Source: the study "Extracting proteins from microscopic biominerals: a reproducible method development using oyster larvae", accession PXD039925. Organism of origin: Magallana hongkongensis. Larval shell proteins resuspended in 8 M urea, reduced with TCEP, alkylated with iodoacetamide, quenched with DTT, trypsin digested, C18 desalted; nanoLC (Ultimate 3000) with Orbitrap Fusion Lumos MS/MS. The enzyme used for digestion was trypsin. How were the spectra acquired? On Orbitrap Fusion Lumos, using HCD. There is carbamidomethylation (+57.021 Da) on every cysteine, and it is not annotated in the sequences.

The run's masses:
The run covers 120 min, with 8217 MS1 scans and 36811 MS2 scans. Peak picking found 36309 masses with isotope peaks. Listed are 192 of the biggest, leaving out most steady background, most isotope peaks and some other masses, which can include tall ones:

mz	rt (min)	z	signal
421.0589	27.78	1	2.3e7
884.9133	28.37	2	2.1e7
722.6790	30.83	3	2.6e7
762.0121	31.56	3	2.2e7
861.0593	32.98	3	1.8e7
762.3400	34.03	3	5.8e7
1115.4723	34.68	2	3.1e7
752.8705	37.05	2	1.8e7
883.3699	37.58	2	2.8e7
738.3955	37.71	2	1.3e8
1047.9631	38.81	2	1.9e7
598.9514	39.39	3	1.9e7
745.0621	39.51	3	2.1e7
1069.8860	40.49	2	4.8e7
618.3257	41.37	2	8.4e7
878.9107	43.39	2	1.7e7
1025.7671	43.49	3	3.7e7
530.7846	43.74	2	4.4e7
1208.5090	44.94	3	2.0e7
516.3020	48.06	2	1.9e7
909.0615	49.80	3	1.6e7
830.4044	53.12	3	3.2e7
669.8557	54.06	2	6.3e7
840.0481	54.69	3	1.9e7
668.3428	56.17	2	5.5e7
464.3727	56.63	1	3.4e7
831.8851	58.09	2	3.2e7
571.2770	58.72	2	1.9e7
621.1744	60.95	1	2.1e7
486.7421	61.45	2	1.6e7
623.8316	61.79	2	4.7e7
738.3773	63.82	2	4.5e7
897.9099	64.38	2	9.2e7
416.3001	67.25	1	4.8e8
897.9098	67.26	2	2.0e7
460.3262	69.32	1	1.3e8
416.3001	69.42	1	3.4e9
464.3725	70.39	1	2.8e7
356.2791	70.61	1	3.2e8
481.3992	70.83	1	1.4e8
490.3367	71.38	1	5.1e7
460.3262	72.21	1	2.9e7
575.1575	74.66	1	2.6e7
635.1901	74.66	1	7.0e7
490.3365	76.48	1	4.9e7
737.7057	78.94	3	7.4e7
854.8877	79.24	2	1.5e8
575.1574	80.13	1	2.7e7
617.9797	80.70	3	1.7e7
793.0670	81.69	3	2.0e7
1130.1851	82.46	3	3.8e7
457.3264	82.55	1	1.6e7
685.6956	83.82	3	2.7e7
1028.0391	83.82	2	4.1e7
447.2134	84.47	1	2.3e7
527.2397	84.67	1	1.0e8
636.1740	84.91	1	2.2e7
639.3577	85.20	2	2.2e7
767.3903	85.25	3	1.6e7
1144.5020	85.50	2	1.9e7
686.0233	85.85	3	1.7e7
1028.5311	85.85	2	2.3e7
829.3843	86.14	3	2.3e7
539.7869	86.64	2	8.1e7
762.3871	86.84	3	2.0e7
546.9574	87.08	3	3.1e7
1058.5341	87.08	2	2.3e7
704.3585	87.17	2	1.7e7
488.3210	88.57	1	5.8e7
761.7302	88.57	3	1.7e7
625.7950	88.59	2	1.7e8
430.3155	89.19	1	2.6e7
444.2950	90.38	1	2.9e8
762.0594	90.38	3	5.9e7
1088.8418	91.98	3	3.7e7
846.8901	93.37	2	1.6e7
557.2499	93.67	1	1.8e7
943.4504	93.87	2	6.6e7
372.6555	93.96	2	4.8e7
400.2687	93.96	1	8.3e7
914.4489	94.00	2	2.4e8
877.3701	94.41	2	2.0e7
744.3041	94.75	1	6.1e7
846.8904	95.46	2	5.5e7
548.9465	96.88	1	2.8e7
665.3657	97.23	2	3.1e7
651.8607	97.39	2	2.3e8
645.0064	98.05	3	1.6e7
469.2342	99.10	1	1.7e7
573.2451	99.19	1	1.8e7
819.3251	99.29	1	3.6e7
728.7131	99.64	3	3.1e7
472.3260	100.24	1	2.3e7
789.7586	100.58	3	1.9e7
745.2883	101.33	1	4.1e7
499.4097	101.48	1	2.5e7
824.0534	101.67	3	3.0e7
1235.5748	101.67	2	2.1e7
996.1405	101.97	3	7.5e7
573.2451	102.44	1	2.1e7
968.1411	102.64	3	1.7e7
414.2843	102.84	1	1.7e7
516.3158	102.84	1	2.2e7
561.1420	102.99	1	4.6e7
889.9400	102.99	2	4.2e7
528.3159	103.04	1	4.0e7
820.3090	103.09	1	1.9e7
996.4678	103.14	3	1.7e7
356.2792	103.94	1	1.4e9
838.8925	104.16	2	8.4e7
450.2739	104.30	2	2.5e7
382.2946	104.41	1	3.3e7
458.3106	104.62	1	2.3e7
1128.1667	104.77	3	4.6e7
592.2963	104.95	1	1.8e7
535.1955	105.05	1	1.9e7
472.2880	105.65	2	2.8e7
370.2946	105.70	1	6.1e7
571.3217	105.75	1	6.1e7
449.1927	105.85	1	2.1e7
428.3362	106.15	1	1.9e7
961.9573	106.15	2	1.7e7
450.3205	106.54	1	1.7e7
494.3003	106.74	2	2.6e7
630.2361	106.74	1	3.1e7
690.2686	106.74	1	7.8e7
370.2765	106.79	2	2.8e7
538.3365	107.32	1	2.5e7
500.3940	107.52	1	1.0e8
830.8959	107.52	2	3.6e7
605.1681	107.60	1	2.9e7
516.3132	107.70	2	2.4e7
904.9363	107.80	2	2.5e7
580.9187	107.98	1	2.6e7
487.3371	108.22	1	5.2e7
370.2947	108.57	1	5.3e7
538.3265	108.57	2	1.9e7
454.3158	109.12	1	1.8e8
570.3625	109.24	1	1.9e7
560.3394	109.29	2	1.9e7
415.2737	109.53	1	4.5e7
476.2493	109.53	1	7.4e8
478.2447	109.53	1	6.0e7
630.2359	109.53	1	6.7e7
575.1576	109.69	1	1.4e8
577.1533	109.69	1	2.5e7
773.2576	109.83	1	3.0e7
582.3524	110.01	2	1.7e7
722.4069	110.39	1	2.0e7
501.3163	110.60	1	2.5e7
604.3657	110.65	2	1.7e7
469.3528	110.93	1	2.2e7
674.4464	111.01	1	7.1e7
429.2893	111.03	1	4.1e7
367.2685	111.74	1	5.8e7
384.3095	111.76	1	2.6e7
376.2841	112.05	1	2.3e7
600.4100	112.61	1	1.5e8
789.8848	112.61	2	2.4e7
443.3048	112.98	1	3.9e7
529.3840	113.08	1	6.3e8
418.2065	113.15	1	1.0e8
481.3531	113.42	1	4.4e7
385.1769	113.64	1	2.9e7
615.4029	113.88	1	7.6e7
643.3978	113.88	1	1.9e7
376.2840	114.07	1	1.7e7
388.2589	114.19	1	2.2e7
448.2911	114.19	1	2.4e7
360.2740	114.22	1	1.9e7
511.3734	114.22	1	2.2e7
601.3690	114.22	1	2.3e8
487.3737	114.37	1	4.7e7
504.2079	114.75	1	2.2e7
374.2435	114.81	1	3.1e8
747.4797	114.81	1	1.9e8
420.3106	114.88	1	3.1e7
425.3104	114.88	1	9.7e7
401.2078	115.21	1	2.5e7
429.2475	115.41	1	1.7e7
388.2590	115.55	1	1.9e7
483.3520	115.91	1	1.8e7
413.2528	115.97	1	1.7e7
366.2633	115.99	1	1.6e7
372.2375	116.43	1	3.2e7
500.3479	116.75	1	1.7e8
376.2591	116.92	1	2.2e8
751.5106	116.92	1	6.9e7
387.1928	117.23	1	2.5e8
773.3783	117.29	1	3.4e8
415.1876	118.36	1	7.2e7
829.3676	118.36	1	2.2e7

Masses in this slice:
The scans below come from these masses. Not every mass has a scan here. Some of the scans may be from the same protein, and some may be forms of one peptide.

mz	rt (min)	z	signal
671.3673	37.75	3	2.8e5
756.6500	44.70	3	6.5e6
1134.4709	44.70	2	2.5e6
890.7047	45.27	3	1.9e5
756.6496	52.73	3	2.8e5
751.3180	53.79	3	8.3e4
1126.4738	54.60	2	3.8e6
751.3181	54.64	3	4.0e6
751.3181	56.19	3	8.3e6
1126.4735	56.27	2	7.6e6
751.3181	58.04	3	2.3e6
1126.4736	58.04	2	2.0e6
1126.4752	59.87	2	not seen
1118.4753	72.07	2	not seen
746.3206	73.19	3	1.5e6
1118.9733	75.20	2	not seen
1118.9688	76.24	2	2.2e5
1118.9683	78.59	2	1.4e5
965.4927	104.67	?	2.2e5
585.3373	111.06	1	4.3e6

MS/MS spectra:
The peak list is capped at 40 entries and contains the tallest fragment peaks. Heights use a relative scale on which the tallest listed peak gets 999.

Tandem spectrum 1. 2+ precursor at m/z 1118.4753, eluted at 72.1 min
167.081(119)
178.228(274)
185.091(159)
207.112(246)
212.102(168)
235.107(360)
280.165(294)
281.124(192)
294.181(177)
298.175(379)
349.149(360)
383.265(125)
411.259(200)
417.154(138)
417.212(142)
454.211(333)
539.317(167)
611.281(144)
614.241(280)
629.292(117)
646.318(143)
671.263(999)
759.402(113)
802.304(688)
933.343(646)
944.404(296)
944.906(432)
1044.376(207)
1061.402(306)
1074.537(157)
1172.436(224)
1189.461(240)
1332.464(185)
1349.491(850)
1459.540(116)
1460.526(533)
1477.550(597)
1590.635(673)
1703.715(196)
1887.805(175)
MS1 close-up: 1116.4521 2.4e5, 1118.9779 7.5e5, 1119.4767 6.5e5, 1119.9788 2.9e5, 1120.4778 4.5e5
Candidate sequences:
- YANPSLLQCQQMMGCCFK	0.99
Peak assignments: y5 = 671.26; y10 = 1349.49; y6 = 802.30; y12 = 1590.64; y7 = 933.34; y11 = 1477.55; y11-17 = 1460.53; y15^2+i = 944.91; int PSL = 298.18; b3 = 349.15; b2 = 235.11; y3 = 454.21; y8 = 1061.40; y15^2 = 944.40; int PSL-18 = 280.17; y4 = 614.24; a2 = 207.11; y9 = 1189.46; y9-17 = 1172.44; y8-17 = 1044.38; int PSLL = 411.26; y13 = 1703.72; y10-17 = 1332.46; y2 = 294.18; y15 = 1887.81; int NP = 212.10; int PSLLQ = 539.32; int PS = 185.09; b6 = 646.32; int QCQ = 417.15; int PS-18 = 167.08; b6-17 = 629.29; b7 = 759.40

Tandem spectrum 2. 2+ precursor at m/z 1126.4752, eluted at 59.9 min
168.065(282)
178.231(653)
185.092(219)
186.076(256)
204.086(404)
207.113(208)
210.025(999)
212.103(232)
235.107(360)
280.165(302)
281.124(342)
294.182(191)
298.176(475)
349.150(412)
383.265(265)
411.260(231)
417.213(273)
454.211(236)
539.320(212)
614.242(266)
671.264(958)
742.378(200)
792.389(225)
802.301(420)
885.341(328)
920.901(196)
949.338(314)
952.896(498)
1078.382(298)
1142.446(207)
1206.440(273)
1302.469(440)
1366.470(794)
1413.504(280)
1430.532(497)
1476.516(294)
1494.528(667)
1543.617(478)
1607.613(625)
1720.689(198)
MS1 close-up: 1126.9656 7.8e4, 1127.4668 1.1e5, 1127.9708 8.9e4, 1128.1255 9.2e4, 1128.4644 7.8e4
Compared with scan 1, this peptide measures about 16.00 Da heavier. Shared peaks include scan 1's b2, b3, y2, y3, y4, y5 and y6. Moved by the same mass: that scan's y7 to 949.34.
Candidate sequences:
- YANPSLLQCQQM(ox)MGCCFK	0.90
Peak assignments: y5 = 671.26; int PSL = 298.18; y6 = 802.30; b3 = 349.15; b2 = 235.11; y7-64 = 885.34; y7 = 949.34; int PSL-18 = 280.17; y11-17 = 1476.52; y4 = 614.24; y3 = 454.21; int PSLL = 411.26; int PSLLQ = 539.32; a2 = 207.11; b7-17 = 742.38; y2 = 294.18

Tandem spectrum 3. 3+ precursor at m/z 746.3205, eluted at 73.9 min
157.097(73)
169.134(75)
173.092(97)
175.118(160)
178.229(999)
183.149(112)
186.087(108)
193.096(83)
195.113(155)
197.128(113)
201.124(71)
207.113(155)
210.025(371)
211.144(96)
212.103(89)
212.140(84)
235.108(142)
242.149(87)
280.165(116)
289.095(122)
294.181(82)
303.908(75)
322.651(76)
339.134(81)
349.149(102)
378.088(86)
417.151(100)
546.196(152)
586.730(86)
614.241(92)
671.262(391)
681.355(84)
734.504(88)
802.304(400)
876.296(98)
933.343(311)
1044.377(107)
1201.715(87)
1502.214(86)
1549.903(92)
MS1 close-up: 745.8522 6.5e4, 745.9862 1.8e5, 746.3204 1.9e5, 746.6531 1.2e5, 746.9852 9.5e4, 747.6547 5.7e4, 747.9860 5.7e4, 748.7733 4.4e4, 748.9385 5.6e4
Candidate sequences:
- YANPSLLQCQQMMGCCFK picked at isotope +1	0.90
Peak assignments: y6 = 802.30; y5 = 671.26; y7 = 933.34; a2 = 207.11; b2 = 235.11; y8-17 = 1044.38; b3 = 349.15; int QCQ = 417.15; y4 = 614.24; int GCC = 378.09; y2 = 294.18

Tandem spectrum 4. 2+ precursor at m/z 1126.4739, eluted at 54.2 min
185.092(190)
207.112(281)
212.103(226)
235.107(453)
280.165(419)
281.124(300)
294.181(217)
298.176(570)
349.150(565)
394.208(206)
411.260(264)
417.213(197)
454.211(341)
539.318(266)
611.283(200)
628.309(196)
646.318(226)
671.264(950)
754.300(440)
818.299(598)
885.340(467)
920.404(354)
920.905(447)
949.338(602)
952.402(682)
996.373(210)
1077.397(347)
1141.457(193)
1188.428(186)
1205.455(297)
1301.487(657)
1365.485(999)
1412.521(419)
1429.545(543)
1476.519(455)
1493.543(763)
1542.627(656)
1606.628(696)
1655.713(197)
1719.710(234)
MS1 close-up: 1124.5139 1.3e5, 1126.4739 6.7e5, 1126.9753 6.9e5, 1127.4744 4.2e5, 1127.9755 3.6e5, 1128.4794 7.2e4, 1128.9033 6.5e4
Same precursor as scan 2, but 6 min earlier. A modification may sit on another residue here, which would move the fragments between the two sites. Shared peaks include that scan's b2, b3, y2, y3, y5 and y7.
Candidate sequences:
- YANPSLLQCQQMM(ox)GCCFK	0.98
Peak assignments: y10 = 1365.49; y5 = 671.26; y11 = 1493.54; y12 = 1606.63; y15^2 = 952.40; y10-64 = 1301.49; y12-64 = 1542.63; y7 = 949.34; y6 = 818.30; int PSL = 298.18; b3 = 349.15; y11-64 = 1429.55; y7-64 = 885.34; y11-17 = 1476.52; b2 = 235.11; y15-64^2+i = 920.91; y6-64 = 754.30; int PSL-18 = 280.17; y15-64^2 = 920.40; y8 = 1077.40; y3 = 454.21; y9 = 1205.46; a2 = 207.11; int PSLLQ = 539.32; int PSLL = 411.26; y13 = 1719.71; int NP = 212.10; b6 = 646.32; y2 = 294.18; y13-64 = 1655.71; b6-18 = 628.31; y9-64 = 1141.46; int PS = 185.09; y9-17 = 1188.43

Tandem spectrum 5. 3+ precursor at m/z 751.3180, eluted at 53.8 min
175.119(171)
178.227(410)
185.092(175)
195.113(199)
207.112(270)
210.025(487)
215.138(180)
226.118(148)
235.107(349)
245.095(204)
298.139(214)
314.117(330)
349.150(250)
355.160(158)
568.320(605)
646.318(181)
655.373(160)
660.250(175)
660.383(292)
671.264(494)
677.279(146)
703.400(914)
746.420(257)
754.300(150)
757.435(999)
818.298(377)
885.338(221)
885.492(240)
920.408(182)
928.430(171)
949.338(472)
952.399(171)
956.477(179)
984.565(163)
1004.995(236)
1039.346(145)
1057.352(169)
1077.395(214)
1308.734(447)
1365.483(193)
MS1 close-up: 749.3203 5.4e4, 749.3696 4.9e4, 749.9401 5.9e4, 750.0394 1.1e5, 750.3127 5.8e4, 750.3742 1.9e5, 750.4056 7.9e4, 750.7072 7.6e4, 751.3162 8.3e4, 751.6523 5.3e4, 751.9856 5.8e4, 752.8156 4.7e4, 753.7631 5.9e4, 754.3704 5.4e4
The same neutral mass as scan 4, at another charge and at about the same time. The peaks in common include scan 4's b3, b6, y5, y6, y7, y8, y10 and y15^2.
Candidate sequences:
- YANPSLLQCQQMM(ox)GCCFK	0.90
Peak assignments: y5 = 671.26; y7 = 949.34; y6 = 818.30; b2 = 235.11; a2 = 207.11; b3 = 349.15; y7-64 = 885.34; y8 = 1077.40; y10 = 1365.48; y15-64^2 = 920.41; b6 = 646.32; y15^2 = 952.40; y6-64 = 754.30

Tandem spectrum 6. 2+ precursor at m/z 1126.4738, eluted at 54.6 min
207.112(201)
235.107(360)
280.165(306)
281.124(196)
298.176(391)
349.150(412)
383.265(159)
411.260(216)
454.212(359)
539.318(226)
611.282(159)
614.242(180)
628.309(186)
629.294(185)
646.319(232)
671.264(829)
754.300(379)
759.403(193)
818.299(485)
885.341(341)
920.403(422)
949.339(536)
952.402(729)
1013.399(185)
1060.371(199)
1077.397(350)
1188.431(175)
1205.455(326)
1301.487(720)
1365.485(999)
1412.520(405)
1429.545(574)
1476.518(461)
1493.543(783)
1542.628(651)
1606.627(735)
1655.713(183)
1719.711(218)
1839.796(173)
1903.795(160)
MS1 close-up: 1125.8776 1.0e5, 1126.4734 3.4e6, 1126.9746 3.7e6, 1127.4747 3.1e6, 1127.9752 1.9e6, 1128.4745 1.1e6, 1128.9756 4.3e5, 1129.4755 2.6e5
Same precursor as scan 4 and at about the same time. Recurring here: scan 4's y7, y8, y9, y10, y11, y12, y13 and y15^2.
Candidate sequences:
- YANPSLLQCQQMM(ox)GCCFK	0.98
Peak assignments: y10 = 1365.49; y5 = 671.26; y11 = 1493.54; y12 = 1606.63; y15^2 = 952.40; y10-64 = 1301.49; y12-64 = 1542.63; y11-64 = 1429.55; y7 = 949.34; y6 = 818.30; y11-17 = 1476.52; y15-64^2 = 920.40; b3 = 349.15; int PSL = 298.18; y6-64 = 754.30; b2 = 235.11; y3 = 454.21; y8 = 1077.40; y7-64 = 885.34; y9 = 1205.46; int PSL-18 = 280.17; b6 = 646.32; int PSLLQ = 539.32; y13 = 1719.71; int PSLL = 411.26; a2 = 207.11; y8-17 = 1060.37; b7 = 759.40; b6-18 = 628.31; b6-17 = 629.29; y8-64 = 1013.40; y13-64 = 1655.71; y4 = 614.24; y9-17 = 1188.43; y15-64 = 1839.80; y15 = 1903.80

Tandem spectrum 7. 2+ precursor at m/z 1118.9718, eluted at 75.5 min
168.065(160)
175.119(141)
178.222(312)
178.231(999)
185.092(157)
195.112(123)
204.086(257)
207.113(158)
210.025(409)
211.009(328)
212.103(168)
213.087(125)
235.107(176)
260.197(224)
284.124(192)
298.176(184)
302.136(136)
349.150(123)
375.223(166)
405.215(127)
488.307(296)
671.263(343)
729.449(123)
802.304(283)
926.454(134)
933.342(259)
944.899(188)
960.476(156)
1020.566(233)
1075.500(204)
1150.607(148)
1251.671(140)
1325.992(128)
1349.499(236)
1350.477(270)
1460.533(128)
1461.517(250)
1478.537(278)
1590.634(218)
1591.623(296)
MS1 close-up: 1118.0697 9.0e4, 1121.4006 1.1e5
Candidate sequences:
- YANPSLLQCQQ(deam)MMGCCFK	0.40
- YANPSLLQCQ(deam)QMMGCCFK	0.40
- YANPSLLQ(deam)CQQMMGCCFK	0.05
Same sequence; the site is what is uncertain.
Peak assignments for the first candidate: y5 = 671.26; y12 = 1591.62; y6 = 802.30; y11 = 1478.54; y10 = 1350.48; y7 = 933.34; y11-17 = 1461.52; y15^2 = 944.90; int PSL = 298.18; b2 = 235.11; a2 = 207.11; b3 = 349.15

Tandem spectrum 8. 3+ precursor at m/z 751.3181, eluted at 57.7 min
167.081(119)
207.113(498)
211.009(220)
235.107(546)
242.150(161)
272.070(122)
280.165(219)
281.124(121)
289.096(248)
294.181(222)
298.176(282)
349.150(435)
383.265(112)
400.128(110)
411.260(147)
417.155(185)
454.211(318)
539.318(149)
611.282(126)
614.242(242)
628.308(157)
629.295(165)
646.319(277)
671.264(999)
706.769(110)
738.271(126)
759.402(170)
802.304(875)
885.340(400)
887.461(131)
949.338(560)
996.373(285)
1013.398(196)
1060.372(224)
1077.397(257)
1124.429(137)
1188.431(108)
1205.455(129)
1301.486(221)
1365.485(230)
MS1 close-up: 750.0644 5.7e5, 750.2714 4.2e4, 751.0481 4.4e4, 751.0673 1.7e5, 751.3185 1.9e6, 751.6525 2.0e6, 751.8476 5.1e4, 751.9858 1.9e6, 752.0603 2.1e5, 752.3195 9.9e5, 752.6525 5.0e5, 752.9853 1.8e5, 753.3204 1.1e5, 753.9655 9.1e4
Same precursor as scan 5, but 4 min later. A modification may sit on another residue here, which would move the fragments between the two sites. The peaks in common include that scan's b2, b3, b6, y5, y7, y8 and y10.
Candidate sequences:
- YANPSLLQCQQM(ox)MGCCFK	0.98
Peak assignments: y5 = 671.26; y6 = 802.30; y7 = 949.34; b2 = 235.11; a2 = 207.11; b3 = 349.15; y7-64 = 885.34; y3 = 454.21; int PSL = 298.18; b6 = 646.32; y8 = 1077.40; int QC = 289.10; y4 = 614.24; y10 = 1365.49; y8-17 = 1060.37; y2 = 294.18; y10-64 = 1301.49; int PSL-18 = 280.17; y8-64 = 1013.40; int QCQ = 417.16; b7 = 759.40; b6-17 = 629.30; int LQ = 242.15; b6-18 = 628.31; int PSLLQ = 539.32; int PSLL = 411.26; b8 = 887.46; y9 = 1205.46; y9-17 = 1188.43

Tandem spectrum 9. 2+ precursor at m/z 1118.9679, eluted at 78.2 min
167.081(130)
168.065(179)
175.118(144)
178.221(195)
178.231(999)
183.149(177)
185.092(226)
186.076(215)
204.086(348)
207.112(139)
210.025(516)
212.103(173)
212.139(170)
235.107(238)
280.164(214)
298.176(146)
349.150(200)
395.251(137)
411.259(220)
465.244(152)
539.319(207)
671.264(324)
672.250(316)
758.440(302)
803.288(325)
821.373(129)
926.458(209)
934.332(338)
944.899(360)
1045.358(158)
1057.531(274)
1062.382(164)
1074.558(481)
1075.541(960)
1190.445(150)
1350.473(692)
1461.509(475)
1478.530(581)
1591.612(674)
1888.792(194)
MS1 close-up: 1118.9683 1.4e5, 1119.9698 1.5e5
Candidate sequences: not identified

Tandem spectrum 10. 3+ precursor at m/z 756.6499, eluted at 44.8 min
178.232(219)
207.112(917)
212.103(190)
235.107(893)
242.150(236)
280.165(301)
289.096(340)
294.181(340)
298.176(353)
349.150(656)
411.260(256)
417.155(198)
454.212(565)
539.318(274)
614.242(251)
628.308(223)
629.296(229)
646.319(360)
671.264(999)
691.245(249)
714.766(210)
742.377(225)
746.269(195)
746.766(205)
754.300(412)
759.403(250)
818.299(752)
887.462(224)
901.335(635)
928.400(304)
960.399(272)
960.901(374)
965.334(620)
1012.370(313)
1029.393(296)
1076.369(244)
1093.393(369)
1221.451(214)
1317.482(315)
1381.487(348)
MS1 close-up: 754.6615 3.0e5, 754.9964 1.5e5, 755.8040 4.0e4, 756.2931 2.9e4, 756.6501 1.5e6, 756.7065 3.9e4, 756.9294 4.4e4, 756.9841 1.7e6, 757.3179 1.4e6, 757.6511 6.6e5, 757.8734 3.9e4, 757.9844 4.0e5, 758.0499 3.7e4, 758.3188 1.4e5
Relative to scan 2, the neutral mass is about 15.99 Da heavier. The peaks in common include scan 2's b2, b3, y2, y3, y4 and y5. Moved by the same mass: that scan's y6 to 818.30, y7 to 965.33.
Candidate sequences:
- YANPSLLQCQQM(ox)M(ox)GCCFK	0.99
Peak assignments: y5 = 671.26; a2 = 207.11; b2 = 235.11; y6 = 818.30; b3 = 349.15; y7-64 = 901.34; y7 = 965.33; y3 = 454.21; y6-64 = 754.30; y15^2+i = 960.90; y8 = 1093.39; b6 = 646.32; int PSL = 298.18; y10 = 1381.49; int QC = 289.10; y2 = 294.18; y10-64 = 1317.48; y15-64^2 = 928.40; int PSL-18 = 280.17; y8-64 = 1029.39; int PSLLQ = 539.32; y15^2 = 960.40; int PSLL = 411.26; y4 = 614.24; b7 = 759.40; y10^2 = 691.25; y8-17 = 1076.37; int LQ = 242.15; b6-17 = 629.30; b7-17 = 742.38; b8 = 887.46; b6-18 = 628.31; y9 = 1221.45; y11-17^2 = 746.77; int QCQ = 417.16; int NP = 212.10

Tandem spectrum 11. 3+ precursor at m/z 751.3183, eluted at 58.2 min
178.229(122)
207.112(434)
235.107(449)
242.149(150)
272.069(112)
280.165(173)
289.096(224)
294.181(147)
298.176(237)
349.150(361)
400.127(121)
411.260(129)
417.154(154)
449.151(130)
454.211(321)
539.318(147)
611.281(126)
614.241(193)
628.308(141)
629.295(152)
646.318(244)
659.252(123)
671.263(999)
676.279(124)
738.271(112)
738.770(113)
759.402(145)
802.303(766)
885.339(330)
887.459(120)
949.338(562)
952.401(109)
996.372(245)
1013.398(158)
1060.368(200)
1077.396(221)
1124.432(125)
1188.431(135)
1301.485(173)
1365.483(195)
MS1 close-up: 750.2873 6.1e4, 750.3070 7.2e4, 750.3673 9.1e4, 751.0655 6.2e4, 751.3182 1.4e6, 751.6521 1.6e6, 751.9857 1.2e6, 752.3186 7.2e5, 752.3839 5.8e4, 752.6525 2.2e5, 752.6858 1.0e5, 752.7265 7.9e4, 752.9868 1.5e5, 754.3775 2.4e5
Same neutral mass as scan 6, at another charge, but 4 min later. A modification may sit on another residue here, which would move the fragments between the two sites. Recurring here: that scan's b7, y3, y4, y5, y7, y8, y10 and y15^2.
Candidate sequences:
- YANPSLLQCQQM(ox)MGCCFK	0.98
Peak assignments: y5 = 671.26; y6 = 802.30; y7 = 949.34; b2 = 235.11; a2 = 207.11; b3 = 349.15; y7-64 = 885.34; y3 = 454.21; b6 = 646.32; int PSL = 298.18; int QC = 289.10; y8 = 1077.40; y8-17 = 1060.37; y10 = 1365.48; y4 = 614.24; int PSL-18 = 280.17; y10-64 = 1301.49; y8-64 = 1013.40; int QCQ = 417.15; b6-17 = 629.30; int LQ = 242.15; y2 = 294.18; int PSLLQ = 539.32; b7 = 759.40; b6-18 = 628.31; y9-17 = 1188.43; int PSLL = 411.26; b8 = 887.46; y15^2 = 952.40

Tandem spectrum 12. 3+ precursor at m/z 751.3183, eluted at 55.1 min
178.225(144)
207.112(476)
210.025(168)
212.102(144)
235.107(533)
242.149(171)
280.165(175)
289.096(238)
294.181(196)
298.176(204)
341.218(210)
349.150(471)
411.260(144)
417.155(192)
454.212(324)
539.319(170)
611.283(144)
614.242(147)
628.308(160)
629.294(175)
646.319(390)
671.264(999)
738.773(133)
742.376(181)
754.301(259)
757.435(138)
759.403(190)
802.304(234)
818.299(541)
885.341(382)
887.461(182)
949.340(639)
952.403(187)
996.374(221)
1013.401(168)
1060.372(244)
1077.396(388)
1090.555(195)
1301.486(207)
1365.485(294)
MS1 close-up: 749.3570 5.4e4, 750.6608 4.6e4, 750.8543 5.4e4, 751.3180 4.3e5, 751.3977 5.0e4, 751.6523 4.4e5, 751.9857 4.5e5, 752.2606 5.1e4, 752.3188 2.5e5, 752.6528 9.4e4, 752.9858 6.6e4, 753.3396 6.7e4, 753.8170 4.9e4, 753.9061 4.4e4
The same precursor as scan 11, but 3 min earlier. A modification may sit on another residue here, which would move the fragments between the two sites. The peaks in common include that scan's y2, y3, y4, y5, y7, y8, y10 and y15^2.
Candidate sequences:
- YANPSLLQCQQMM(ox)GCCFK	0.80
- YANPSLLQCQQM(ox)MGCCFK	0.15
Same sequence; the site is what is uncertain.
Peak assignments for the first candidate: y5 = 671.26; y7 = 949.34; y6 = 818.30; b2 = 235.11; a2 = 207.11; b3 = 349.15; b6 = 646.32; y8 = 1077.40; y7-64 = 885.34; y3 = 454.21; y10 = 1365.49; y6-64 = 754.30; y8-17 = 1060.37; int QC = 289.10; y10-64 = 1301.49; int PSL = 298.18; y2 = 294.18; int QCQ = 417.16; b7 = 759.40; y15^2 = 952.40; b8 = 887.46; b7-17 = 742.38; int PSL-18 = 280.17; b6-17 = 629.29; int LQ = 242.15; int PSLLQ = 539.32; y8-64 = 1013.40; b6-18 = 628.31; y4 = 614.24; int NP = 212.10; int PSLL = 411.26

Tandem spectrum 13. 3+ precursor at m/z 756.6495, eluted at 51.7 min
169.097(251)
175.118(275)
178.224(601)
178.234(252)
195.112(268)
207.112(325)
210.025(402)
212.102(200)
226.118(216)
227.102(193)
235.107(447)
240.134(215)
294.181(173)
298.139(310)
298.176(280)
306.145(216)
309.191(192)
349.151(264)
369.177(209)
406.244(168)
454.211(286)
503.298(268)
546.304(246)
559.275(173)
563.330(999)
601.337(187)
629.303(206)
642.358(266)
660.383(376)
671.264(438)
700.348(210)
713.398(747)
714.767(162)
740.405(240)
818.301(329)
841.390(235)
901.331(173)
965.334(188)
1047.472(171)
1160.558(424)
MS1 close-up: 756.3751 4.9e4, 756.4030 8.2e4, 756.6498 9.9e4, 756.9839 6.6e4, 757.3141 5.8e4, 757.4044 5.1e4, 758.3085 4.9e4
Same precursor as scan 10, but 7 min later. Recurring here: scan 10's b2, b3, y2, y3, y5, y6 and y7.
Candidate sequences:
- YANPSLLQCQQM(ox)M(ox)GCCFK	0.90
Peak assignments: b2 = 235.11; y5 = 671.26; y6 = 818.30; a2 = 207.11; y3 = 454.21; int PSL = 298.18; b3 = 349.15; y7 = 965.33; y7-64 = 901.33; y2 = 294.18

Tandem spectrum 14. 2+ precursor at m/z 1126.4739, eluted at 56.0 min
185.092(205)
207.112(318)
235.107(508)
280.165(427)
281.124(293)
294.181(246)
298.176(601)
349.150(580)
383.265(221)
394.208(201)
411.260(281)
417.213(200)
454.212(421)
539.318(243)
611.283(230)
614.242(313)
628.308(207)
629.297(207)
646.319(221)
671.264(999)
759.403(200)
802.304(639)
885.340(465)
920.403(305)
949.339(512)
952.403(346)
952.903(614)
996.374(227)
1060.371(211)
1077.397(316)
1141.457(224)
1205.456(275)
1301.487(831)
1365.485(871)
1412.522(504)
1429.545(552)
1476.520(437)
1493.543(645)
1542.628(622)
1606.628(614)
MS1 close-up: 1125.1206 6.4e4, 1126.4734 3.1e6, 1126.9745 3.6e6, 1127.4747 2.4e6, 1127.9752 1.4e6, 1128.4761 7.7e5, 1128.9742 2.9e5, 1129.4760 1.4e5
The same precursor as scan 4, but 2 min later. A modification may sit on another residue here, which would move the fragments between the two sites. Recurring here: scan 4's y5, y7, y8, y9, y10, y11, y12 and y15^2.
Candidate sequences:
- YANPSLLQCQQM(ox)MGCCFK	0.95
- YANPSLLQCQQMM(ox)GCCFK	0.05
Same sequence; the site is what is uncertain.
Peak assignments for the first candidate: y5 = 671.26; y10 = 1365.49; y10-64 = 1301.49; y11 = 1493.54; y6 = 802.30; y12-64 = 1542.63; y15^2+i = 952.90; y12 = 1606.63; int PSL = 298.18; b3 = 349.15; y11-64 = 1429.55; y7 = 949.34; b2 = 235.11; y7-64 = 885.34; y11-17 = 1476.52; int PSL-18 = 280.17; y3 = 454.21; y15^2 = 952.40; a2 = 207.11; y8 = 1077.40; y4 = 614.24; y15-64^2 = 920.40; int PSLL = 411.26; y9 = 1205.46; y2 = 294.18; int PSLLQ = 539.32; y9-64 = 1141.46; b6 = 646.32; y8-17 = 1060.37; b6-17 = 629.30; b6-18 = 628.31; int PS = 185.09; b7 = 759.40

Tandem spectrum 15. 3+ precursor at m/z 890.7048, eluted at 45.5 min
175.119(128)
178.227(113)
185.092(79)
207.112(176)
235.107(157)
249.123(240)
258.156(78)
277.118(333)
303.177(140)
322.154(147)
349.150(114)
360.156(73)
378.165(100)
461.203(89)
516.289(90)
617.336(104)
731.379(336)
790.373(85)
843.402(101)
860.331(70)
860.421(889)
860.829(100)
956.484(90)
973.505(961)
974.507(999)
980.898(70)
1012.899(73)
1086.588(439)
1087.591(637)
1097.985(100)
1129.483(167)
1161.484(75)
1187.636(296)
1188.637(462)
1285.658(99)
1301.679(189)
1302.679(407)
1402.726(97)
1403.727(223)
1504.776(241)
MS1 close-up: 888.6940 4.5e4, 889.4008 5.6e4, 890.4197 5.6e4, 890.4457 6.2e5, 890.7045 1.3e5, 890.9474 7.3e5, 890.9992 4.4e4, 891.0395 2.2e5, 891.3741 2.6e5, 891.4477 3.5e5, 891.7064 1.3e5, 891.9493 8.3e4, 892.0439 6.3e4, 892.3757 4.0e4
Candidate sequences:
- YANPSLLQCQQMM(ox)GCCFKDM(ox)R	0.50
- YANPSLLQCQQM(ox)MGCCFKDM(ox)R	0.35
- another sequence or form	0.15
Same sequence; the site is what is uncertain.
Peak assignments for the first candidate: a2 = 207.11; y18-64^2 = 1129.48; b2 = 235.11; y2 = 322.15; y1 = 175.12; b3 = 349.15; y2-64 = 258.16; y18^2 = 1161.48; y15^2 = 1012.90; y15-64^2 = 980.90

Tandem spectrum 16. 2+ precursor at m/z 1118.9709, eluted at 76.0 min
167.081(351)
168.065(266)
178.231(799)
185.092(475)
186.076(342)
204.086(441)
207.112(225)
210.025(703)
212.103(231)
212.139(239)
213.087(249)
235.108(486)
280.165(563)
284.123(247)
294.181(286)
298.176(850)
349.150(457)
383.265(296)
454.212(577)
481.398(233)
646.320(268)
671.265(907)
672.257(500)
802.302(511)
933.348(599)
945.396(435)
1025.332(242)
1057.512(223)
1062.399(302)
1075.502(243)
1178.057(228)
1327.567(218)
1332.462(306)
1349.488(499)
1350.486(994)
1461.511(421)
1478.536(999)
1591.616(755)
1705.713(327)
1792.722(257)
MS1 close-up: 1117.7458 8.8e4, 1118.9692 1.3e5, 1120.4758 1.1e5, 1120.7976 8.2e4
Relative to scan 1, the neutral mass is about 0.99 Da heavier. The peaks in common include that scan's b2, b3, b6, y2, y3, y5, y6 and y7. Moved by the same mass: scan 1's y8 to 1062.40, y10 to 1350.49, y11 to 1478.54, y12 to 1591.62.
Candidate sequences:
- YANPSLLQCQQ(deam)MMGCCFK	0.80
- YANPSLLQCQ(deam)QMMGCCFK	0.10
- YANPSLLQ(deam)CQQMMGCCFK	0.10
Same sequence; the site is what is uncertain.
Peak assignments for the first candidate: y11 = 1478.54; y10 = 1350.49; y5 = 671.27; int PSL = 298.18; y12 = 1591.62; y7 = 933.35; y3 = 454.21; int PSL-18 = 280.17; y6 = 802.30; b2 = 235.11; int PS = 185.09; b3 = 349.15; y11-17 = 1461.51; int PS-18 = 167.08; y8 = 1062.40; y2 = 294.18; b6 = 646.32; int NP = 212.10; a2 = 207.11

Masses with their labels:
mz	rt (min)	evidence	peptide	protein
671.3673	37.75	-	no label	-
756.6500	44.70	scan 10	YANPSLLQCQQM(ox)M(ox)GCCFK	Clip domain-containing protein (A0A8W8L2E2)
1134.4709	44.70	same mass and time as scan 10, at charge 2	YANPSLLQCQQM(ox)M(ox)GCCFK	Clip domain-containing protein (A0A8W8L2E2)
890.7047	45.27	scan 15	YANPSLLQCQQMM(ox)GCCFKDM(ox)R (site uncertain)	Clip domain-containing protein (A0A8W8L2E2)
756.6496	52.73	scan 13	YANPSLLQCQQM(ox)M(ox)GCCFK	Clip domain-containing protein (A0A8W8L2E2)
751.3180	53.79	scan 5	YANPSLLQCQQMM(ox)GCCFK	Clip domain-containing protein (A0A8W8L2E2)
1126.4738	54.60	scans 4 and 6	YANPSLLQCQQMM(ox)GCCFK	Clip domain-containing protein (A0A8W8L2E2)
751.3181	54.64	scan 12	YANPSLLQCQQMM(ox)GCCFK (site uncertain)	Clip domain-containing protein (A0A8W8L2E2)
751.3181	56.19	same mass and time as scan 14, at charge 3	YANPSLLQCQQM(ox)MGCCFK (site uncertain)	Clip domain-containing protein (A0A8W8L2E2)
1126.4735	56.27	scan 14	YANPSLLQCQQM(ox)MGCCFK (site uncertain)	Clip domain-containing protein (A0A8W8L2E2)
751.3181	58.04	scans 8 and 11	YANPSLLQCQQM(ox)MGCCFK	Clip domain-containing protein (A0A8W8L2E2)
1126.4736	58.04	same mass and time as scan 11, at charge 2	YANPSLLQCQQM(ox)MGCCFK	Clip domain-containing protein (A0A8W8L2E2)
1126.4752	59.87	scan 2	YANPSLLQCQQM(ox)MGCCFK	Clip domain-containing protein (A0A8W8L2E2)
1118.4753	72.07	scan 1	YANPSLLQCQQMMGCCFK	Clip domain-containing protein (A0A8W8L2E2)
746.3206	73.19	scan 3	YANPSLLQCQQMMGCCFK picked at isotope +1	Clip domain-containing protein (A0A8W8L2E2)
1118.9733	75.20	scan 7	YANPSLLQCQQ(deam)MMGCCFK (site uncertain)	Clip domain-containing protein (A0A8W8L2E2)
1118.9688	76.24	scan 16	YANPSLLQCQQ(deam)MMGCCFK (site uncertain)	Clip domain-containing protein (A0A8W8L2E2)
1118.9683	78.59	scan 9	no label	-
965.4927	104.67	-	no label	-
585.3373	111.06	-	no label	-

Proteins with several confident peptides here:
- Scans 1, 2, 3, 4, 5, 6, 7, 8, 10, 11, 12, 13, 14, 15 and 16: 2 peptides of Clip domain-containing protein (A0A8W8L2E2, Magallana gigas). These scans cover residues 135-155 of its 166 residues.